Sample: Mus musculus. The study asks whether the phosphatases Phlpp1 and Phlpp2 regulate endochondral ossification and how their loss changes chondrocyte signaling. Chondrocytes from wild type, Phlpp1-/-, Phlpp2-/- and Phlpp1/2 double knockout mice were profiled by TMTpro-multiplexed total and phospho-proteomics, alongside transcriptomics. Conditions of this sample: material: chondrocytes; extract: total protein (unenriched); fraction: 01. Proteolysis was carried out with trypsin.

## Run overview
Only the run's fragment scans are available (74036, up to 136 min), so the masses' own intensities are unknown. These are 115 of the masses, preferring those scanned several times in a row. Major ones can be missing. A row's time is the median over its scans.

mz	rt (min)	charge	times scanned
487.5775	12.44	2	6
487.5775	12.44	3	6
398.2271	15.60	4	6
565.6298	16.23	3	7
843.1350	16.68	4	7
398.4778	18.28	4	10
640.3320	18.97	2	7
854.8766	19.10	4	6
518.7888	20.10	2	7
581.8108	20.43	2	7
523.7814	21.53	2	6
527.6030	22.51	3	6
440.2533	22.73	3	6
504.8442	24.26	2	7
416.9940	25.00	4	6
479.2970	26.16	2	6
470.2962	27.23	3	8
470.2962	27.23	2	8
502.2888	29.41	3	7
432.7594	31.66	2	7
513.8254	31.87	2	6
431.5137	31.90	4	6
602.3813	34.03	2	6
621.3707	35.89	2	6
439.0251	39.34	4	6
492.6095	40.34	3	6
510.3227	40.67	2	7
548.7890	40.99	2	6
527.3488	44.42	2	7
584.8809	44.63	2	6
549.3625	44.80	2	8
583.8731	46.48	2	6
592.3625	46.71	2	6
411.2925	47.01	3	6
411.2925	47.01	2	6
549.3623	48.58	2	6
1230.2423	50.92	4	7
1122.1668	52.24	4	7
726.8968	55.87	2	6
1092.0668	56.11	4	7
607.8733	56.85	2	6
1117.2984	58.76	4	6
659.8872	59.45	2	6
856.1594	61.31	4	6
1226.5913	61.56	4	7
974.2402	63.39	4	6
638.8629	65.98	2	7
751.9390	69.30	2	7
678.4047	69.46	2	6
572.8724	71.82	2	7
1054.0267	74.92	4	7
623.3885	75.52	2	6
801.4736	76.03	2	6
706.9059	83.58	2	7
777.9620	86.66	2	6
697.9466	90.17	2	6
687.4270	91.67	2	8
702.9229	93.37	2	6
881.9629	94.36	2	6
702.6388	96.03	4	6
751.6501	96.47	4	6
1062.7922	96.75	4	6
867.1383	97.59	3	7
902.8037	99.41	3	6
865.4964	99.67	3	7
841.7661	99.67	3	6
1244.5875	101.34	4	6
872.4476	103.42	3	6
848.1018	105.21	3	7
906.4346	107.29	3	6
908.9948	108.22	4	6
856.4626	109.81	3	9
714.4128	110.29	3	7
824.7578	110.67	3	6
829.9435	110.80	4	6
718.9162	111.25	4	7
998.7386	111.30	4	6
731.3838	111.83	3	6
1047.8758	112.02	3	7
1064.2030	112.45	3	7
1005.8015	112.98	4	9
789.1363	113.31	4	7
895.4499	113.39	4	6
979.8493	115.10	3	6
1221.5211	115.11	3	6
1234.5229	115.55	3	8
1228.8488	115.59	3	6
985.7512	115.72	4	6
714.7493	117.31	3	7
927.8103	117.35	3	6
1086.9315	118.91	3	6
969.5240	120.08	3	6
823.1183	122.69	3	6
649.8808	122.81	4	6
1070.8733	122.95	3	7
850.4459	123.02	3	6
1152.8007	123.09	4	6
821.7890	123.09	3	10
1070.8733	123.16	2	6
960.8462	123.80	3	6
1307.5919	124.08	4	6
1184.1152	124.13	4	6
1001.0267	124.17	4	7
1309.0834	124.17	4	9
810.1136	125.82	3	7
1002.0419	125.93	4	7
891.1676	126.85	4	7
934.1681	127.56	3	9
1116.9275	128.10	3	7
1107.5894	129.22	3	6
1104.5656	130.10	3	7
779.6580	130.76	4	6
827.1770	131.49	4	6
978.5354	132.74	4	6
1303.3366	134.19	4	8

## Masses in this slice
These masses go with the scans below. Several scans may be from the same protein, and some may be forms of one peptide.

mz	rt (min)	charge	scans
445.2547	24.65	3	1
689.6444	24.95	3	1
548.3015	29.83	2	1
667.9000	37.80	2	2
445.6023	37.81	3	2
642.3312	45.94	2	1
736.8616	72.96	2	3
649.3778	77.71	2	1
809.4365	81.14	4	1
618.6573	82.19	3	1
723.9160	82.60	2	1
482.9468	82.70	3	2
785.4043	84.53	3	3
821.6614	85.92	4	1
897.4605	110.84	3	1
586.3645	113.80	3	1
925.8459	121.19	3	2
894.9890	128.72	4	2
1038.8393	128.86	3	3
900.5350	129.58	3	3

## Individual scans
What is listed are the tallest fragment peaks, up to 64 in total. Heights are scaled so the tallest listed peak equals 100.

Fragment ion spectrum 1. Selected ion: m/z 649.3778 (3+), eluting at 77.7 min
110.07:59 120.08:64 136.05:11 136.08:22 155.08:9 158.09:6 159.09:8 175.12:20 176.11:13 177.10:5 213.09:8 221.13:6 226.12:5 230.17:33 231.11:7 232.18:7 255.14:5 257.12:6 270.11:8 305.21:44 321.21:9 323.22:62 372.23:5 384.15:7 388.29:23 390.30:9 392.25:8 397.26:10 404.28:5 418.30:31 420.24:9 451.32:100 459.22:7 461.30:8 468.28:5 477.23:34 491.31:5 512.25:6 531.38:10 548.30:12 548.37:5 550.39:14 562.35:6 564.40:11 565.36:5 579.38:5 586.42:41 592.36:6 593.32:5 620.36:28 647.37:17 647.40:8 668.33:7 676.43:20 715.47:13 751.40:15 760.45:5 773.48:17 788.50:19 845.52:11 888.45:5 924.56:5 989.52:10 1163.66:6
Rank 1: [TMTpro]-DQVLGDGIAPPQK[TMTpro]
Confidence: near certain
From: Ubiquitin carboxyl-terminal hydrolase 42 (Usp42, B2RQC2)
Interpreted peaks:
305.21	whole tag
392.25	a1
420.24	b1
451.32	y1
548.30	b2
562.35	y2-NH3
579.38	y2
647.37	b3
676.43	y3
760.45	b4
773.48	y4
989.52	b7

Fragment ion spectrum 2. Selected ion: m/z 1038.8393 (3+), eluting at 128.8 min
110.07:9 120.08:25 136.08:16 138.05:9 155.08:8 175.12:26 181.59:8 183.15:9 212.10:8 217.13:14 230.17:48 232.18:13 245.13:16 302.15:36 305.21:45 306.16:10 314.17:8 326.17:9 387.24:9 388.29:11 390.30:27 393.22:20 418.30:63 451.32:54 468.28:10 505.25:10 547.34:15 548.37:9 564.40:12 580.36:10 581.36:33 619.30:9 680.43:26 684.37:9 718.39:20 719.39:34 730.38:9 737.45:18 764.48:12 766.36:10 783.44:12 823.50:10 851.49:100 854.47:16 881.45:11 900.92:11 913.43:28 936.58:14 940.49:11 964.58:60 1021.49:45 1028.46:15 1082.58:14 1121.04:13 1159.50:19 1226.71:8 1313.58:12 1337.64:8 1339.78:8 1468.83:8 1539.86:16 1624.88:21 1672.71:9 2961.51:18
Rank 1: [TMTpro]-LYVGNIPFGITEEAM[Oxidation]MDFFNAQMR
Confidence: very likely
From: Splicing factor U2AF 65 kDa subunit (U2af2, P26369)
Interpreted peaks:
120.08	imm F
136.08	imm Y
175.12	y1
302.15	int. PFG
305.21	whole tag
306.16	y2
390.30	a1
418.30	b1
505.25	y4
581.36	b2
619.30	y5
680.43	b3
737.45	b4
766.36	y6
823.50	a5
851.49	b5
913.43	y7
936.58	a6
964.58	b6
1028.46	y8
1159.50	y9
1313.58	y11-CH4SO
1672.71	y14-CH4SO

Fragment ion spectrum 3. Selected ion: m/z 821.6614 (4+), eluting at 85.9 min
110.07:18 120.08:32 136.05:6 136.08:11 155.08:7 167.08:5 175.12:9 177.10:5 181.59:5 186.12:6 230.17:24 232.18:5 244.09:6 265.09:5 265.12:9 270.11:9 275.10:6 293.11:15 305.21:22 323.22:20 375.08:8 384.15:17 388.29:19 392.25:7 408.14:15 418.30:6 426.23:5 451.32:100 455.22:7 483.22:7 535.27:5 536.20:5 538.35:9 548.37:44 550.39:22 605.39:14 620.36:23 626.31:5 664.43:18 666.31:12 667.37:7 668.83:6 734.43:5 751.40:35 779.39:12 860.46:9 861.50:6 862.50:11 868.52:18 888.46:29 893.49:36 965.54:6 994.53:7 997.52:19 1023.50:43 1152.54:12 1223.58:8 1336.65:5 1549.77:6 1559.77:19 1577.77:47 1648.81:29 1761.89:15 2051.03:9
Rank 1: no peptide assigned

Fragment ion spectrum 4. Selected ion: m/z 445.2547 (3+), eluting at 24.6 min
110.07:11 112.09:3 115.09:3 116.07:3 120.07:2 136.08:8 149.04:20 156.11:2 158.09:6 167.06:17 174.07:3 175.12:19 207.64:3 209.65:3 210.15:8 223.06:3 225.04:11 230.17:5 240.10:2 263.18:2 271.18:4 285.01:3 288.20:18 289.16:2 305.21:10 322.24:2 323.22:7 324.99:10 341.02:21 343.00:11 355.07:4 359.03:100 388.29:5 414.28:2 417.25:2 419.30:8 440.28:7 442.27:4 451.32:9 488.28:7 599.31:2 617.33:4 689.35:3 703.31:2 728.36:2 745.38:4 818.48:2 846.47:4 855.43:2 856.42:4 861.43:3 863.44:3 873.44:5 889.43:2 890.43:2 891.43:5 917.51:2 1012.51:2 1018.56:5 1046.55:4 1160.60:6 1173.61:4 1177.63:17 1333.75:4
Rank 1: [TMTpro]-RQQEAELR
Confidence: near certain
From: A-kinase anchoring protein 17A (Akap17a, A0AAA9WW07)
Interpreted peaks:
112.09	imm R-NH3
158.09	y1-NH3
175.12	y1
271.18	y2-NH3
288.20	y2
305.21	whole tag
417.25	y3
488.28	y4
599.31	y5-H2O
617.33	y5
728.36	y6-NH3
745.38	y6
818.48	a4
846.47	b4
855.43	y7-H2O
856.42	y7-NH3
873.44	y7
917.51	b5
1018.56	a6
1046.55	b6
1333.75	precursor

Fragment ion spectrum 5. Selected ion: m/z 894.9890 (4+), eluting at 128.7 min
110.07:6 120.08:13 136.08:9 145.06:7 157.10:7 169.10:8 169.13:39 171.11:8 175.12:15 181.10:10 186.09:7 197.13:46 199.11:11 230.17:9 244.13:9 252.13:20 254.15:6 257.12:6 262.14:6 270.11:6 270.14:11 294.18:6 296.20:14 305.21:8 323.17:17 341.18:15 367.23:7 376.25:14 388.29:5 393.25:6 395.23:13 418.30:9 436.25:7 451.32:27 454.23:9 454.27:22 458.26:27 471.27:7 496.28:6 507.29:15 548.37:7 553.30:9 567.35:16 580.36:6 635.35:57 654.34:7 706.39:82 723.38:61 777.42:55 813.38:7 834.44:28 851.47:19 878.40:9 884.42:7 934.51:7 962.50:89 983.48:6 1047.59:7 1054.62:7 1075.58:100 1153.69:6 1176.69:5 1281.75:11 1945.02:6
Rank 1: [TMTpro]-AMQAAGQIPATALLPTMTPDGLAVTPTPVPVVGS
Confidence: very likely
From: Splicing factor U2AF 65 kDa subunit (U2af2, P26369)
Interpreted peaks:
145.06	y2-H2O
157.10	int. VG
169.10	int. PA
169.13	int. PV-CO
171.11	int. GL
181.10	int. PT-H2O
186.09	int. GQ
197.13	int. PV
199.11	int. PT
244.13	y3-H2O
252.13	int. PAT-H2O
257.12	int. AGQ
262.14	y3
270.11	int. PDG
270.14	int. PAT
296.20	int. VPV
305.21	whole tag
341.18	int. PATA
376.25	b1
393.25	int. PVPV
395.23	int. PTPV
454.23	int. PDGLA
454.27	int. PATAL
458.26	y5
507.29	b2
553.30	int. PDGLAV
567.35	int. PATALL
635.35	b3
706.39	b4
777.42	b5
834.44	b6
934.51	a7
962.50	b7
1047.59	a8
1075.58	b8

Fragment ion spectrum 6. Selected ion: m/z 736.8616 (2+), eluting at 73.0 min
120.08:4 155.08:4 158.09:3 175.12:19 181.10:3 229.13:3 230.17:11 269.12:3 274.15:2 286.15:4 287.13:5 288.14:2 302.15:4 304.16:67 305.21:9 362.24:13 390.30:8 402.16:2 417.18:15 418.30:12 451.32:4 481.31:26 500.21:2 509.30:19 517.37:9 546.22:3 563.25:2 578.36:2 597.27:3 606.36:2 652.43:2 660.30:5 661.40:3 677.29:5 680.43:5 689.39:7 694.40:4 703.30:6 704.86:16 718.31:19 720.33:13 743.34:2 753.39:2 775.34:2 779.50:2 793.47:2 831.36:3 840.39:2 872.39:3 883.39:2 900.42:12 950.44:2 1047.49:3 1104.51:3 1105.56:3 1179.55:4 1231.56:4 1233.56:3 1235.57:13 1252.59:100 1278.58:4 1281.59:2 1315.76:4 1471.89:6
Rank 1: [TMTpro]-GFPM[Oxidation]PGFDER
Confidence: near certain
From: Serine hydroxymethyltransferase, mitochondrial (Shmt2, Q9CZN7)
Interpreted peaks:
120.08	imm F
158.09	y1-NH3
175.12	y1
286.15	y2-H2O
287.13	y2-NH3
302.15	int. PGF
304.16	y2
305.21	whole tag
362.24	b1
402.16	y3-NH3
417.18	int. PGFD
481.31	a2
509.30	b2
546.22	int. PGFDE
578.36	a3
606.36	b3
689.39	b4-CH4SO
703.30	y6-NH3
704.86	precursor-CH4SO^2+
720.33	y6
753.39	b4
900.42	y8-CH4SO
1047.49	y9-CH4SO
1105.56	b8-CH4SO
Apparently also in the isolation window: [TMTpro]-IVYVNEK[TMTpro] (2+, m/z 736.95): y1 451.32, b2 517.37, b3 680.43, y3 694.40, b4 779.50, y4 793.47

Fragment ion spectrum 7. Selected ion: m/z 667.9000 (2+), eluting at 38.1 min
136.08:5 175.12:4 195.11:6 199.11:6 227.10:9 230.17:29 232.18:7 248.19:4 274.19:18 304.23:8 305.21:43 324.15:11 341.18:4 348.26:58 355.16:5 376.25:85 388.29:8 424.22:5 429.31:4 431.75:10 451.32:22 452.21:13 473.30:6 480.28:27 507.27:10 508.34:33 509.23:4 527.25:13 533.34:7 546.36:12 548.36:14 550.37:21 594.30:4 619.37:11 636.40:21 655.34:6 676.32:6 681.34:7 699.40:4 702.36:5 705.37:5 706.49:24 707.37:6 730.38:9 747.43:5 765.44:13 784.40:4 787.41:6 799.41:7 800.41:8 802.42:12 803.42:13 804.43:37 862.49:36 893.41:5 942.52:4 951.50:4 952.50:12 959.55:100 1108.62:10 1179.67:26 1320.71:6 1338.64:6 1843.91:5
Rank 1: [TMTpro]-APPEQGK[TMTpro]
Confidence: near certain
From: Sterol O-acyltransferase 1 (Soat1, Q61263)
Interpreted peaks:
195.11	int. PP
199.11	int. PE-CO
227.10	int. PE
305.21	whole tag
324.15	int. PPE
348.26	a1
355.16	int. PEQ
376.25	b1
431.75	y5^2+
451.32	y1
452.21	int. PPEQ
473.30	b2
480.28	y6^2+
508.34	y2
509.23	int. PPEQG
619.37	y3-NH3
636.40	y3
699.40	b4
747.43	y4-H2O
765.44	y4
862.49	y5
942.52	y6-NH3
959.55	y6

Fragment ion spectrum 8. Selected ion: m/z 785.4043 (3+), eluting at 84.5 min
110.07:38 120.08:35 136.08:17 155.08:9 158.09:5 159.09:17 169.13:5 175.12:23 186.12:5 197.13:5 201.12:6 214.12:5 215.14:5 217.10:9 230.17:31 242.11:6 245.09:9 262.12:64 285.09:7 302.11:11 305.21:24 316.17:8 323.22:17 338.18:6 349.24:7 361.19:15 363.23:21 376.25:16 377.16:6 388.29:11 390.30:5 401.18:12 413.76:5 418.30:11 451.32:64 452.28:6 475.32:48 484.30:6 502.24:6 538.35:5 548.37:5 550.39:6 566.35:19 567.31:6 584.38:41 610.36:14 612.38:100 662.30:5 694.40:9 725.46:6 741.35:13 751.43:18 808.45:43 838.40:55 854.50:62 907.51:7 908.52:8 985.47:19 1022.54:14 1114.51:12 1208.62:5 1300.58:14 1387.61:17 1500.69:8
Rank 1: [TMTpro]-LGHLEISGEEFPGSSATYR
Confidence: near certain
From: tRNA N(3)-cytidine methyltransferase METTL2 (Mettl2, Q8BMK1)
Interpreted peaks:
110.07	imm H
120.08	imm F
136.08	imm Y
155.08	int. PG
158.09	y1-NH3
175.12	y1
201.12	int. IS
242.11	int. PGS
305.21	whole tag
338.18	y2
363.23	b4^2+
390.30	a1
418.30	b1
475.32	b2
484.30	b6^2+
584.38	a3
612.38	b3
725.46	b4
741.35	y7
838.40	y8
854.50	b5
985.47	y9
1114.51	y10
1300.58	y12
1387.61	y13
1500.69	y14

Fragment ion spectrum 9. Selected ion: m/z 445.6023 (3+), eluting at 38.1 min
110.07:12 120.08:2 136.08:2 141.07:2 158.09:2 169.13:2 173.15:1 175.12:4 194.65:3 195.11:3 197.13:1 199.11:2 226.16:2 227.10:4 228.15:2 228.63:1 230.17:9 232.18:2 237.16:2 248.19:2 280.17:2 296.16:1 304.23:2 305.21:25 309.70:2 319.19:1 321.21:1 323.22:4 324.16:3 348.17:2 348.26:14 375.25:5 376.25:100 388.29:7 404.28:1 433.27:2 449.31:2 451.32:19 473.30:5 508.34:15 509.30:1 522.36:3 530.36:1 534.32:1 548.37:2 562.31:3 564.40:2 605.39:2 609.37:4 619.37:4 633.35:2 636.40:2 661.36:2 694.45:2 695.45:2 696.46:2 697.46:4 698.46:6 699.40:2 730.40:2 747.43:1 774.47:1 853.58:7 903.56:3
The same neutral mass as scan 7, in a different charge state and at about the same time. The peaks in common include scan 7's b1, b2, b4, y1, y2 and y3.
Rank 1: [TMTpro]-APPEQGK[TMTpro]
Confidence: very likely
From: Sterol O-acyltransferase 1 (Soat1, Q61263)
Interpreted peaks:
195.11	int. PP
199.11	int. PE-CO
226.16	y1^2+
227.10	int. PE
305.21	whole tag
324.16	int. PPE
348.26	a1
376.25	b1
451.32	y1
473.30	b2
508.34	y2
619.37	y3-NH3
636.40	y3
699.40	b4
747.43	y4-H2O

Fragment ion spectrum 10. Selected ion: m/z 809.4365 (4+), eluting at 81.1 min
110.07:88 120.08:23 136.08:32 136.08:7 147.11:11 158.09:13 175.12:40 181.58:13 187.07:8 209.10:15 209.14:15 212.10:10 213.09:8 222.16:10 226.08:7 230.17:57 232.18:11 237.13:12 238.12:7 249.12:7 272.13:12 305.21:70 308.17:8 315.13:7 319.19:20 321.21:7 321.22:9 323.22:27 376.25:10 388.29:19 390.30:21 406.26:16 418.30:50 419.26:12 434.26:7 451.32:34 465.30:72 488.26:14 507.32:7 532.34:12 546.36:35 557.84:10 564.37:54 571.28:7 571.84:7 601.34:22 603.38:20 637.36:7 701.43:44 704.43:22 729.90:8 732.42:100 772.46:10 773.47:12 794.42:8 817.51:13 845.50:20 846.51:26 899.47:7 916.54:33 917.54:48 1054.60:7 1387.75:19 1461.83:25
Rank 1: [TMTpro]-K[TMTpro]FEEMNAELEENK[TMTpro]ELAQNR
Confidence: very likely
From: E3 ubiquitin-protein ligase BRE1A (Rnf20, Q5DTM8)
Interpreted peaks:
120.08	imm F
158.09	y1-NH3
175.12	y1
272.13	y2-NH3
305.21	whole tag
488.26	y4
507.32	b3^2+
571.84	b4^2+
601.34	y5
637.36	b5^2+
729.90	b7^2+
794.42	b8^2+
1387.75	b6

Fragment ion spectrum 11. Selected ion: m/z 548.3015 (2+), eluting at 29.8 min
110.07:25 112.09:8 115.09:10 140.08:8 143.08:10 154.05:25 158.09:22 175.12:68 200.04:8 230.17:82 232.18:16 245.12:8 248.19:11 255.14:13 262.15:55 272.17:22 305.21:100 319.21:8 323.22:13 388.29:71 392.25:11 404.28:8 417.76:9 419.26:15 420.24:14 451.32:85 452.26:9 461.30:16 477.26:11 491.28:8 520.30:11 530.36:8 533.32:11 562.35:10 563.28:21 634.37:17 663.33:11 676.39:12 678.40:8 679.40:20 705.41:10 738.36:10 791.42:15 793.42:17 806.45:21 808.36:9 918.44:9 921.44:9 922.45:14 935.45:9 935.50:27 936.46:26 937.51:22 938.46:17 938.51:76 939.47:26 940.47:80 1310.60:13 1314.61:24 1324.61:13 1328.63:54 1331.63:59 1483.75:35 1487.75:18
Rank 1: [TMTpro]-VETAESR
Confidence: very likely
From: E3 ubiquitin-protein ligase BRE1A (Rnf20, Q5DTM8)
Interpreted peaks:
112.09	imm R-NH3
158.09	y1-NH3
175.12	y1
245.12	y2-NH3
262.15	y2
305.21	whole tag
404.28	b1
533.32	b2
563.28	y5
634.37	b3
705.41	b4

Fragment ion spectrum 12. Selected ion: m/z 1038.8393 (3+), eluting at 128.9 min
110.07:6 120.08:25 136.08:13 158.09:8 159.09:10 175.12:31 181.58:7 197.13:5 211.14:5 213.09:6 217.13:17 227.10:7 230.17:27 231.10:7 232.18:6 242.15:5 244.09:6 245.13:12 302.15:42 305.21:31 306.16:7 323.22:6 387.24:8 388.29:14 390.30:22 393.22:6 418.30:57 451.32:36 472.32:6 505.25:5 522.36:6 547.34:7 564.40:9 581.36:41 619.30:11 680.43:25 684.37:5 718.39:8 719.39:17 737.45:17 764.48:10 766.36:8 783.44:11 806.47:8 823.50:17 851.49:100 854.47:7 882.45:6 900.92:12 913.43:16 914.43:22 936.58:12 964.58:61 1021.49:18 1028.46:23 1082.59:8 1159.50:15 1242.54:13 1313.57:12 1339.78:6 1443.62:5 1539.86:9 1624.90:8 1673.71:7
Same precursor as scan 2 and at about the same time. The peaks in common include scan 2's y1, y2, y4, y5, y6, y7, y8 and y9.
Rank 1: [TMTpro]-LYVGNIPFGITEEAM[Oxidation]MDFFNAQMR
Confidence: very likely
From: Splicing factor U2AF 65 kDa subunit (U2af2, P26369)
Interpreted peaks:
120.08	imm F
136.08	imm Y
158.09	y1-NH3
175.12	y1
211.14	int. IP
213.09	int. TE-H2O
217.13	int. PF-CO
231.10	int. TE
245.13	int. PF
302.15	int. PFG
305.21	whole tag
306.16	y2
390.30	a1
418.30	b1
505.25	y4
581.36	b2
619.30	y5
680.43	b3
737.45	b4
766.36	y6
823.50	a5
851.49	b5
913.43	y7
936.58	a6
964.58	b6
1028.46	y8
1159.50	y9
1242.54	y10-CH4SO
1313.57	y11-CH4SO

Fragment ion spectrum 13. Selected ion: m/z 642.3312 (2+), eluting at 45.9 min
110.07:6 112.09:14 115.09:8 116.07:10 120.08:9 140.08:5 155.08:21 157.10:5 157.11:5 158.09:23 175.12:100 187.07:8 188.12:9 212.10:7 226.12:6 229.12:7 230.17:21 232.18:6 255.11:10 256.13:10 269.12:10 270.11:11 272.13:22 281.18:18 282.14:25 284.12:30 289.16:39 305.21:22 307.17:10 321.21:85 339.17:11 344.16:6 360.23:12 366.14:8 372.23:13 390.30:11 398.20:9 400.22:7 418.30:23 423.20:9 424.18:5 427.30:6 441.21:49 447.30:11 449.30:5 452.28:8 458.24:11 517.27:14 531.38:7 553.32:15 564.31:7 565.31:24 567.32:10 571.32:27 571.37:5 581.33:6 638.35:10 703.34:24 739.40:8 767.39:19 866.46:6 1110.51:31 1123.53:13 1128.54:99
Rank 1: [TMTpro]-FEGEVENR
Confidence: near certain
From: A-kinase anchoring protein 17A (Akap17a, A0AAA9WW07)
Interpreted peaks:
112.09	imm R-NH3
120.08	imm F
157.11	y1-H2O
158.09	y1-NH3
175.12	y1
272.13	y2-NH3
289.16	y2
305.21	whole tag
452.28	b1
517.27	y4
581.33	b2
638.35	b3
703.34	y6
739.40	a4
767.39	b4
866.46	b5

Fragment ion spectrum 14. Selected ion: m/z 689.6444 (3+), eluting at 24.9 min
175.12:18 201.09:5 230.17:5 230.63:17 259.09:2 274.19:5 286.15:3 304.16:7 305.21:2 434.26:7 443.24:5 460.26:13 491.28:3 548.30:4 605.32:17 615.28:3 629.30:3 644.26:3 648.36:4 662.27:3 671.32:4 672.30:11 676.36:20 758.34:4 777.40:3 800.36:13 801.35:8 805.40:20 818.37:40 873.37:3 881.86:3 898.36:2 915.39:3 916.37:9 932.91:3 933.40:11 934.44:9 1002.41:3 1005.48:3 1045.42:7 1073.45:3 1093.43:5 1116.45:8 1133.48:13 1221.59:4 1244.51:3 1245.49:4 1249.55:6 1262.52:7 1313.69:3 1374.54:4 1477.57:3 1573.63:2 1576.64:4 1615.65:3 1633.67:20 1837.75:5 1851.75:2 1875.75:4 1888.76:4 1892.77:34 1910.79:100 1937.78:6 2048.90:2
Rank 1: [TMTpro]-EGGGAEEAEDEGGDRER
Confidence: near certain
From: A-kinase anchoring protein 17A (Akap17a, A0AAA9WW07)
Interpreted peaks:
175.12	y1
201.09	int. AE
230.63	y3^2+
259.09	int. EE
286.15	y2-H2O
304.16	y2
305.21	whole tag
434.26	b1
443.24	y3-NH3
460.26	y3
491.28	b2
548.30	b3
605.32	b4
615.28	y5-NH3
648.36	a5
671.32	y6-H2O
672.30	y6-NH3
676.36	b5
777.40	a6
800.36	y7-H2O
801.35	y7-NH3
805.40	b6
818.37	y7
915.39	y8-H2O
916.37	y8-NH3
933.40	y8
934.44	b7
1005.48	b8
1045.42	y9-NH3
1116.45	y10-NH3
1133.48	y10
1244.51	y11-H2O
1245.49	y11-NH3
1249.55	b10
1262.52	y11
1374.54	y12-NH3
1576.64	y15
1615.65	y16-H2O
1633.67	y16

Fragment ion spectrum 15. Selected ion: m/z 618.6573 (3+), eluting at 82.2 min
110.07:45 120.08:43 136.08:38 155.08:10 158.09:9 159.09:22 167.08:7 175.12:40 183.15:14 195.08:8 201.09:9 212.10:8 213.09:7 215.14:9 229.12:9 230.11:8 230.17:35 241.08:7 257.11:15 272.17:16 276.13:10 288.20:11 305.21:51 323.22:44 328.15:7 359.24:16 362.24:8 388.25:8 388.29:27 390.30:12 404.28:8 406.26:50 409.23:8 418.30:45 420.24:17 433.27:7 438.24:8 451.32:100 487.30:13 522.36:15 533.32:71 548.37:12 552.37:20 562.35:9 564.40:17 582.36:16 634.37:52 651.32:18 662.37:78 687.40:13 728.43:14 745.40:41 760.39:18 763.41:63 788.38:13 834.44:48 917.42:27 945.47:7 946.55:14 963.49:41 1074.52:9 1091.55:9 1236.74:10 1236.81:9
Rank 1: [TMTpro]-LDETQEAEFQALR
Confidence: near certain
From: Isoform 2 of Serine/threonine-protein kinase TAO2 (Taok2, Q6ZQ29-2) (or a close relative)
Interpreted peaks:
120.08	imm F
158.09	y1-NH3
175.12	y1
201.09	int. EA
212.10	int. TQ-H2O
230.11	int. TQ
276.13	int. FQ
288.20	y2
305.21	whole tag
359.24	y3
390.30	a1
418.30	b1
487.30	y4
533.32	b2
634.37	y5
662.37	b3
745.40	b4-H2O
763.41	b4
834.44	y7
945.47	y8-H2O
963.49	y8
1074.52	b7-NH3
1091.55	b7

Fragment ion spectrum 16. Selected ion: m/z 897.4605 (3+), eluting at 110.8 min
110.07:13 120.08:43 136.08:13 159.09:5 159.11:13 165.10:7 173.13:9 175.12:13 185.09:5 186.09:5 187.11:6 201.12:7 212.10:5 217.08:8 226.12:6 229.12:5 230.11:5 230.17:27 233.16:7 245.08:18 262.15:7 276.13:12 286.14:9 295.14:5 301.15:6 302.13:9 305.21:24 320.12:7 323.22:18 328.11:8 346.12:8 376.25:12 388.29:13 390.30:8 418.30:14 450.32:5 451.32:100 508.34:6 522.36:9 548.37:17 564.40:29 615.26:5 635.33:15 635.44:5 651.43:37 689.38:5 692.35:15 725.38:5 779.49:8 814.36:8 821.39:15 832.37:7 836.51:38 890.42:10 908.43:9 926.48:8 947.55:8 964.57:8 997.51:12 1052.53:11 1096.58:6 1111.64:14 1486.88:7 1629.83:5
Rank 1: SVDETTQAMAFDGIIFQGQSLK[TMTpro]
Confidence: very likely
From: Splicing factor U2AF 65 kDa subunit (U2af2, P26369)
Interpreted peaks:
120.08	imm F
159.11	a2
173.13	int. SL-CO
186.09	int. QG
187.11	b2
201.12	int. SL
212.10	int. TQ-H2O
217.08	int. DE-CO
230.11	int. TQ
245.08	int. DE
276.13	int. FQ
286.14	int. DGI
301.15	int. TQA
302.13	b3
305.21	whole tag
320.12	int. FDG
328.11	int. DET-H2O
346.12	int. DET
451.32	y1
564.40	y2
615.26	b6-H2O
651.43	y3
779.49	y4
814.36	b8-H2O
832.37	b8
836.51	y5
947.55	y6-NH3
964.57	y6
1111.64	y7

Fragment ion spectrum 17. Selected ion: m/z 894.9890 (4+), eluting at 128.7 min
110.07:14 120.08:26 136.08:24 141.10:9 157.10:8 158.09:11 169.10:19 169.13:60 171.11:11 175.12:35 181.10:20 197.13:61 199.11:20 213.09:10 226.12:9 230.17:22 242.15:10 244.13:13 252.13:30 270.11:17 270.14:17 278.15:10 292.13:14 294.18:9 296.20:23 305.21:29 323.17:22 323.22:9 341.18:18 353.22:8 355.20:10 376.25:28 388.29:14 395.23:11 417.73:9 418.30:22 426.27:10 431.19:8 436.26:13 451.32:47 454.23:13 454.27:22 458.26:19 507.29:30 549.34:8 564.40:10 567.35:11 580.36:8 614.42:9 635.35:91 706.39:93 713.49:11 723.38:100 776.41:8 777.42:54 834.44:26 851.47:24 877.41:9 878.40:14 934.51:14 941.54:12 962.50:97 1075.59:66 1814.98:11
The same precursor as scan 5 and at about the same time. The peaks in common include that scan's b2, b3, b4, b5, b6, b7, b8 and y5.
Rank 1: [TMTpro]-AMQAAGQIPATALLPTMTPDGLAVTPTPVPVVGS
Confidence: very likely
From: Splicing factor U2AF 65 kDa subunit (U2af2, P26369)
Interpreted peaks:
242.15	int. GLA
244.13	y3-H2O
252.13	int. PAT-H2O
270.11	int. PDG
270.14	int. PAT
296.20	int. VPV
305.21	whole tag
341.18	int. PATA
353.22	int. PVVG
376.25	b1
395.23	int. PTPV
431.19	int. PTMT
454.23	int. PDGLA
454.27	int. PATAL
458.26	y5
507.29	b2
549.34	int. PVPVVG
567.35	int. PATALL
635.35	b3
706.39	b4
777.42	b5
834.44	b6
934.51	a7
962.50	b7
1075.59	b8

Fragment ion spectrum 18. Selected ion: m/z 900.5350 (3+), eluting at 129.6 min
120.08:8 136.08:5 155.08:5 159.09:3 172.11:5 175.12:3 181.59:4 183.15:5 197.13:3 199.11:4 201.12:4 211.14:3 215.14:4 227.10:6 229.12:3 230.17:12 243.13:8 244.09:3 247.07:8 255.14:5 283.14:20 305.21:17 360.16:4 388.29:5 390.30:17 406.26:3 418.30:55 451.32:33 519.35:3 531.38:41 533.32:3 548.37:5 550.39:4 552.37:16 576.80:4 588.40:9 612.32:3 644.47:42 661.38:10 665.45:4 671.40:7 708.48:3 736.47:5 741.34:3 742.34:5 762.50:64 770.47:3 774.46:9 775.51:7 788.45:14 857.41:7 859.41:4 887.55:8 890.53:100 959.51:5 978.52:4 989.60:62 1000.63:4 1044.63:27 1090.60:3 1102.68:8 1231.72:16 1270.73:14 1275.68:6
Rank 1: [TMTpro]-ILIMDVIEVVPEPGQPLTK[TMTpro]
Confidence: near certain
From: Cleavage and polyadenylation specificity factor subunit 1 (Cpsf1, Q9EPU4)
Interpreted peaks:
155.08	int. PG
183.15	int. PL-CO
197.13	int. VP
199.11	int. PE-CO
201.12	int. EV-CO
211.14	int. PL
215.14	int. LT
227.10	int. PE
229.12	int. EV
243.13	int. IE
247.07	int. MD
283.14	int. PGQ
305.21	whole tag
360.16	int. IMD
390.30	a1
418.30	b1
451.32	y1
531.38	b2
552.37	y2
644.47	b3
665.45	y3
762.50	y4
775.51	b4
890.53	b5
989.60	b6
1044.63	y7
1102.68	b7
1231.72	b8
1270.73	y9
Apparently also in the isolation window: [TMTpro]-LDQILLNGNNITMLVPGGEGPEV (3+, m/z 899.82): b2 533.32, b3 661.38, y8 741.34, b4 774.46, b5 887.55, b6 1000.63

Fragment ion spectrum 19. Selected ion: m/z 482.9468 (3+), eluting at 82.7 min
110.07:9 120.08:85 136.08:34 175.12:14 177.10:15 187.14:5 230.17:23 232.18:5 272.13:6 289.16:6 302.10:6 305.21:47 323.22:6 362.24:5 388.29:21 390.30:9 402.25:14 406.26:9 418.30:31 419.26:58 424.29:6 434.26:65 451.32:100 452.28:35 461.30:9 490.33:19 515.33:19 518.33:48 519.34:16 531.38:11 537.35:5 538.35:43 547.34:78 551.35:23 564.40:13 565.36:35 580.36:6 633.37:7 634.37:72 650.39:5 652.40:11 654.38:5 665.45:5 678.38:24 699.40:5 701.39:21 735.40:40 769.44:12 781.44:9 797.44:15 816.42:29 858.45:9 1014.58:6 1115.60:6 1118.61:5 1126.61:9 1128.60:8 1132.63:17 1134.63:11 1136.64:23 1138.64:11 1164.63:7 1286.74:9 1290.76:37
Rank 1: [TMTpro]-NVLDGELLNR
Confidence: near certain
From: Cleavage and polyadenylation specificity factor subunit 1 (Cpsf1, Q9EPU4)
Interpreted peaks:
175.12	y1
272.13	y2-NH3
289.16	y2
305.21	whole tag
402.25	y3
419.26	b1
490.33	a2
515.33	y4
518.33	b2
701.39	y6
816.42	y7

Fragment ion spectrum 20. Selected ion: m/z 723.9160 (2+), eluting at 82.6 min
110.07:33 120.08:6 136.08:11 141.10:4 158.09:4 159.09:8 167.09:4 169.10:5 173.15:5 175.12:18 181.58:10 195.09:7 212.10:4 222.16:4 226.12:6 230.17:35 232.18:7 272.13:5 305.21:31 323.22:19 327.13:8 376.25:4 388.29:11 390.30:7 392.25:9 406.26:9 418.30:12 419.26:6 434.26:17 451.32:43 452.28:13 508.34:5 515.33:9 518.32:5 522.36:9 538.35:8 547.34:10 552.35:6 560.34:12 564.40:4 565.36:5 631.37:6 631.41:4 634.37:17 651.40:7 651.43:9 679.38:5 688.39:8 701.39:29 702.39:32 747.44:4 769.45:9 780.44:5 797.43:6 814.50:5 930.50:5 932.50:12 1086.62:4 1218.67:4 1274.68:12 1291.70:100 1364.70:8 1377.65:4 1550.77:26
The same neutral mass as scan 19, at another charge and at about the same time. Shared peaks include that scan's b1, b2, y1, y4 and y6.
Rank 1: [TMTpro]-NVLDGELLNR
Confidence: very likely
From: Cleavage and polyadenylation specificity factor subunit 1 (Cpsf1, Q9EPU4)
Interpreted peaks:
158.09	y1-NH3
175.12	y1
272.13	y2-NH3
305.21	whole tag
419.26	b1
515.33	y4
518.32	b2
631.41	b3
701.39	y6
932.50	b6

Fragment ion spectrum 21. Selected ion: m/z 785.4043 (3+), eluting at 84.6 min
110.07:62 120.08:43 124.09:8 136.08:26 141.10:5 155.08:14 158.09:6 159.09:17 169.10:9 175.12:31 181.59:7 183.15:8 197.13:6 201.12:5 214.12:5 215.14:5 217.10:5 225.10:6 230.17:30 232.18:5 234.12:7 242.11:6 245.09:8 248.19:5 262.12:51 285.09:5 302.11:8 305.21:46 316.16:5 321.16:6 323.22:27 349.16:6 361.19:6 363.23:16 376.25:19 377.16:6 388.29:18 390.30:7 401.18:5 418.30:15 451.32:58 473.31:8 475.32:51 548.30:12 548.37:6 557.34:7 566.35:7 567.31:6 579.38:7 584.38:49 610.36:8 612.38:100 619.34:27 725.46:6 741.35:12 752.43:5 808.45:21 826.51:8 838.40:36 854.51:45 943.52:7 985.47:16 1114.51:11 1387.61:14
Same precursor as scan 8 and at about the same time. Shared peaks include that scan's b4^2+, b5, y1, y7, y8, y9, y10 and y13.
Rank 1: [TMTpro]-LGHLEISGEEFPGSSATYR
Confidence: near certain
From: tRNA N(3)-cytidine methyltransferase METTL2 (Mettl2, Q8BMK1)
Interpreted peaks:
110.07	imm H
120.08	imm F
136.08	imm Y
155.08	int. PG
158.09	y1-NH3
175.12	y1
201.12	int. IS
242.11	int. PGS
305.21	whole tag
321.16	y2-NH3
363.23	b4^2+
390.30	a1
418.30	b1
475.32	b2
584.38	a3
612.38	b3
725.46	b4
741.35	y7
826.51	a5
838.40	y8
854.51	b5
985.47	y9
1114.51	y10
1387.61	y13

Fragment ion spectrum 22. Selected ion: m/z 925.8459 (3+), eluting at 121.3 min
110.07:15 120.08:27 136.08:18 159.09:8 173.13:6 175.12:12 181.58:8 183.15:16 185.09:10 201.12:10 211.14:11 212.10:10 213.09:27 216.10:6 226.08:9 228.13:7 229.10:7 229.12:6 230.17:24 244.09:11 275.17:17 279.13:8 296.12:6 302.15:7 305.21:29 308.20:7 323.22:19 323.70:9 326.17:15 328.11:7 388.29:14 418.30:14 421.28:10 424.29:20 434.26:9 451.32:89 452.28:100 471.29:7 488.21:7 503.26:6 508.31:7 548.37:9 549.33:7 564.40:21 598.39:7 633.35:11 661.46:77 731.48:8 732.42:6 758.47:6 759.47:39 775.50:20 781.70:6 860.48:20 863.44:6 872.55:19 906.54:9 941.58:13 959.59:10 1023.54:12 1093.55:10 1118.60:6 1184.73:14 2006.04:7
Rank 1: [TMTpro]-FPPLISINENDPDLMNPIK[TMTpro]
Confidence: near certain
From: NADH-ubiquinone oxidoreductase chain 5 (Mtnd5, P03921)
Interpreted peaks:
120.08	imm F
173.13	int. IS-CO
183.15	int. PL-CO
185.09	int. DP-CO
201.12	int. IS
211.14	int. PL
212.10	int. NP
213.09	int. DP
216.10	int. NE-CO
226.08	int. NE-H2O
228.13	int. IN
229.12	int. DL
244.09	int. NE
305.21	whole tag
308.20	int. PPL
326.17	int. PDL
328.11	int. DPD
421.28	int. PPLI
424.29	a1
451.32	y1
452.28	b1
508.31	int. PPLIS
549.33	b2
564.40	y2
661.46	y3
731.48	a4
758.47	y4-NH3
759.47	b4
775.50	y4
872.55	b5
906.54	y5
941.58	b6-H2O
959.59	b6

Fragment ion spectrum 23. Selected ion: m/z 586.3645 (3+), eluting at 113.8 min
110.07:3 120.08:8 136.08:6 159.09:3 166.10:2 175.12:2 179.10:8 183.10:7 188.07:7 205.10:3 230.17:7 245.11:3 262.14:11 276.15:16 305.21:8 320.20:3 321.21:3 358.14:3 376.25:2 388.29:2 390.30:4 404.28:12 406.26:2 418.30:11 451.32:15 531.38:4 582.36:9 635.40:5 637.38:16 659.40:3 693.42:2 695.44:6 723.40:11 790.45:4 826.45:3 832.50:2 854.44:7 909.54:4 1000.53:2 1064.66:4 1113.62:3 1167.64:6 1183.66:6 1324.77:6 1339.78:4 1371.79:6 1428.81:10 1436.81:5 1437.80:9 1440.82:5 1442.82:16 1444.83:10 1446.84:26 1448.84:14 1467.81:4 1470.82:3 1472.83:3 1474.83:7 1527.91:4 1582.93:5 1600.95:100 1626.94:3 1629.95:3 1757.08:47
Rank 1: [TMTpro]-ILLLGLDNAGK[TMTpro] with a sodium ion in place of a proton (+21.982 Da) (unlocalised)
Confidence: long shot
From: ADP-ribosylation factor-like protein 3 (Arl3, Q9WUL7) (or a close relative), if the peptide is right
Interpreted peaks:
305.21	whole tag
390.30	a1
418.30	b1
451.32	y1
531.38	b2
693.42	y4
1000.53	y7
1064.66	b7
1113.62	y8
1339.78	y10
1757.08	precursor

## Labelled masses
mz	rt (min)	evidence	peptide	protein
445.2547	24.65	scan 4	[TMTpro]-RQQEAELR	Akap17a
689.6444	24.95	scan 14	[TMTpro]-EGGGAEEAEDEGGDRER	Akap17a
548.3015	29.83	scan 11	[TMTpro]-VETAESR	Rnf20
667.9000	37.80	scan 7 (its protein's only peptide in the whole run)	[TMTpro]-APPEQGK[TMTpro]	Soat1 (rests on one peptide)
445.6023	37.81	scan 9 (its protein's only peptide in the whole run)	[TMTpro]-APPEQGK[TMTpro]	Soat1 (rests on one peptide)
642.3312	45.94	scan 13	[TMTpro]-FEGEVENR	Akap17a
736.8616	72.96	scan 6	[TMTpro]-GFPM[Oxidation]PGFDER	Shmt2
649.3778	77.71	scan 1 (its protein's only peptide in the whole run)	[TMTpro]-DQVLGDGIAPPQK[TMTpro]	Usp42 (rests on one peptide)
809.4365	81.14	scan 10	[TMTpro]-K[TMTpro]FEEMNAELEENK[TMTpro]ELAQNR	Rnf20
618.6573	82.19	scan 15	[TMTpro]-LDETQEAEFQALR	Taok2 (or a close relative)
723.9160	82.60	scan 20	[TMTpro]-NVLDGELLNR	Cpsf1
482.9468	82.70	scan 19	[TMTpro]-NVLDGELLNR	Cpsf1
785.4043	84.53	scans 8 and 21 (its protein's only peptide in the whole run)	[TMTpro]-LGHLEISGEEFPGSSATYR	Mettl2 (rests on one peptide)
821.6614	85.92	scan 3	unknown	-
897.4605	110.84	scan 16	SVDETTQAMAFDGIIFQGQSLK[TMTpro]	U2af2
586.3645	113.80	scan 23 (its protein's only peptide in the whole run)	[TMTpro]-ILLLGLDNAGK[TMTpro] with a sodium ion in place of a proton (+21.982 Da) (unlocalised) (only a guess)	Arl3 (or a close relative), if the peptide is right (rests on one peptide)
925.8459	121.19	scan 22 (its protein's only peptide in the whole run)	[TMTpro]-FPPLISINENDPDLMNPIK[TMTpro]	Mtnd5 (rests on one peptide)
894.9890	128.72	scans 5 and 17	[TMTpro]-AMQAAGQIPATALLPTMTPDGLAVTPTPVPVVGS	U2af2
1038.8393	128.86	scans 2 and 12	[TMTpro]-LYVGNIPFGITEEAM[Oxidation]MDFFNAQMR	U2af2
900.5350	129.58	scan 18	[TMTpro]-ILIMDVIEVVPEPGQPLTK[TMTpro]	Cpsf1

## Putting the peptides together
- Scans 2, 5, 12, 16 and 17: 3 peptides of Splicing factor U2AF 65 kDa subunit (U2af2, P26369). These scans cover residues 109-142, 151-174 and 204-225 of its 475 residues.
- Scans 4, 13 and 14: 3 peptides of A-kinase anchoring protein 17A (Akap17a, A0AAA9WW07). These scans cover residues 81-88, 464-471 and 658-674 of its 717 residues.
- Scans 10 and 11: 2 peptides of E3 ubiquitin-protein ligase BRE1A (Rnf20, Q5DTM8). These scans cover residues 257-263 and 324-342 of its 973 residues.
- Scans 18, 19 and 20: 2 peptides of Cleavage and polyadenylation specificity factor subunit 1 (Cpsf1, Q9EPU4). These scans cover residues 1137-1155 and 1395-1404 of its 1441 residues.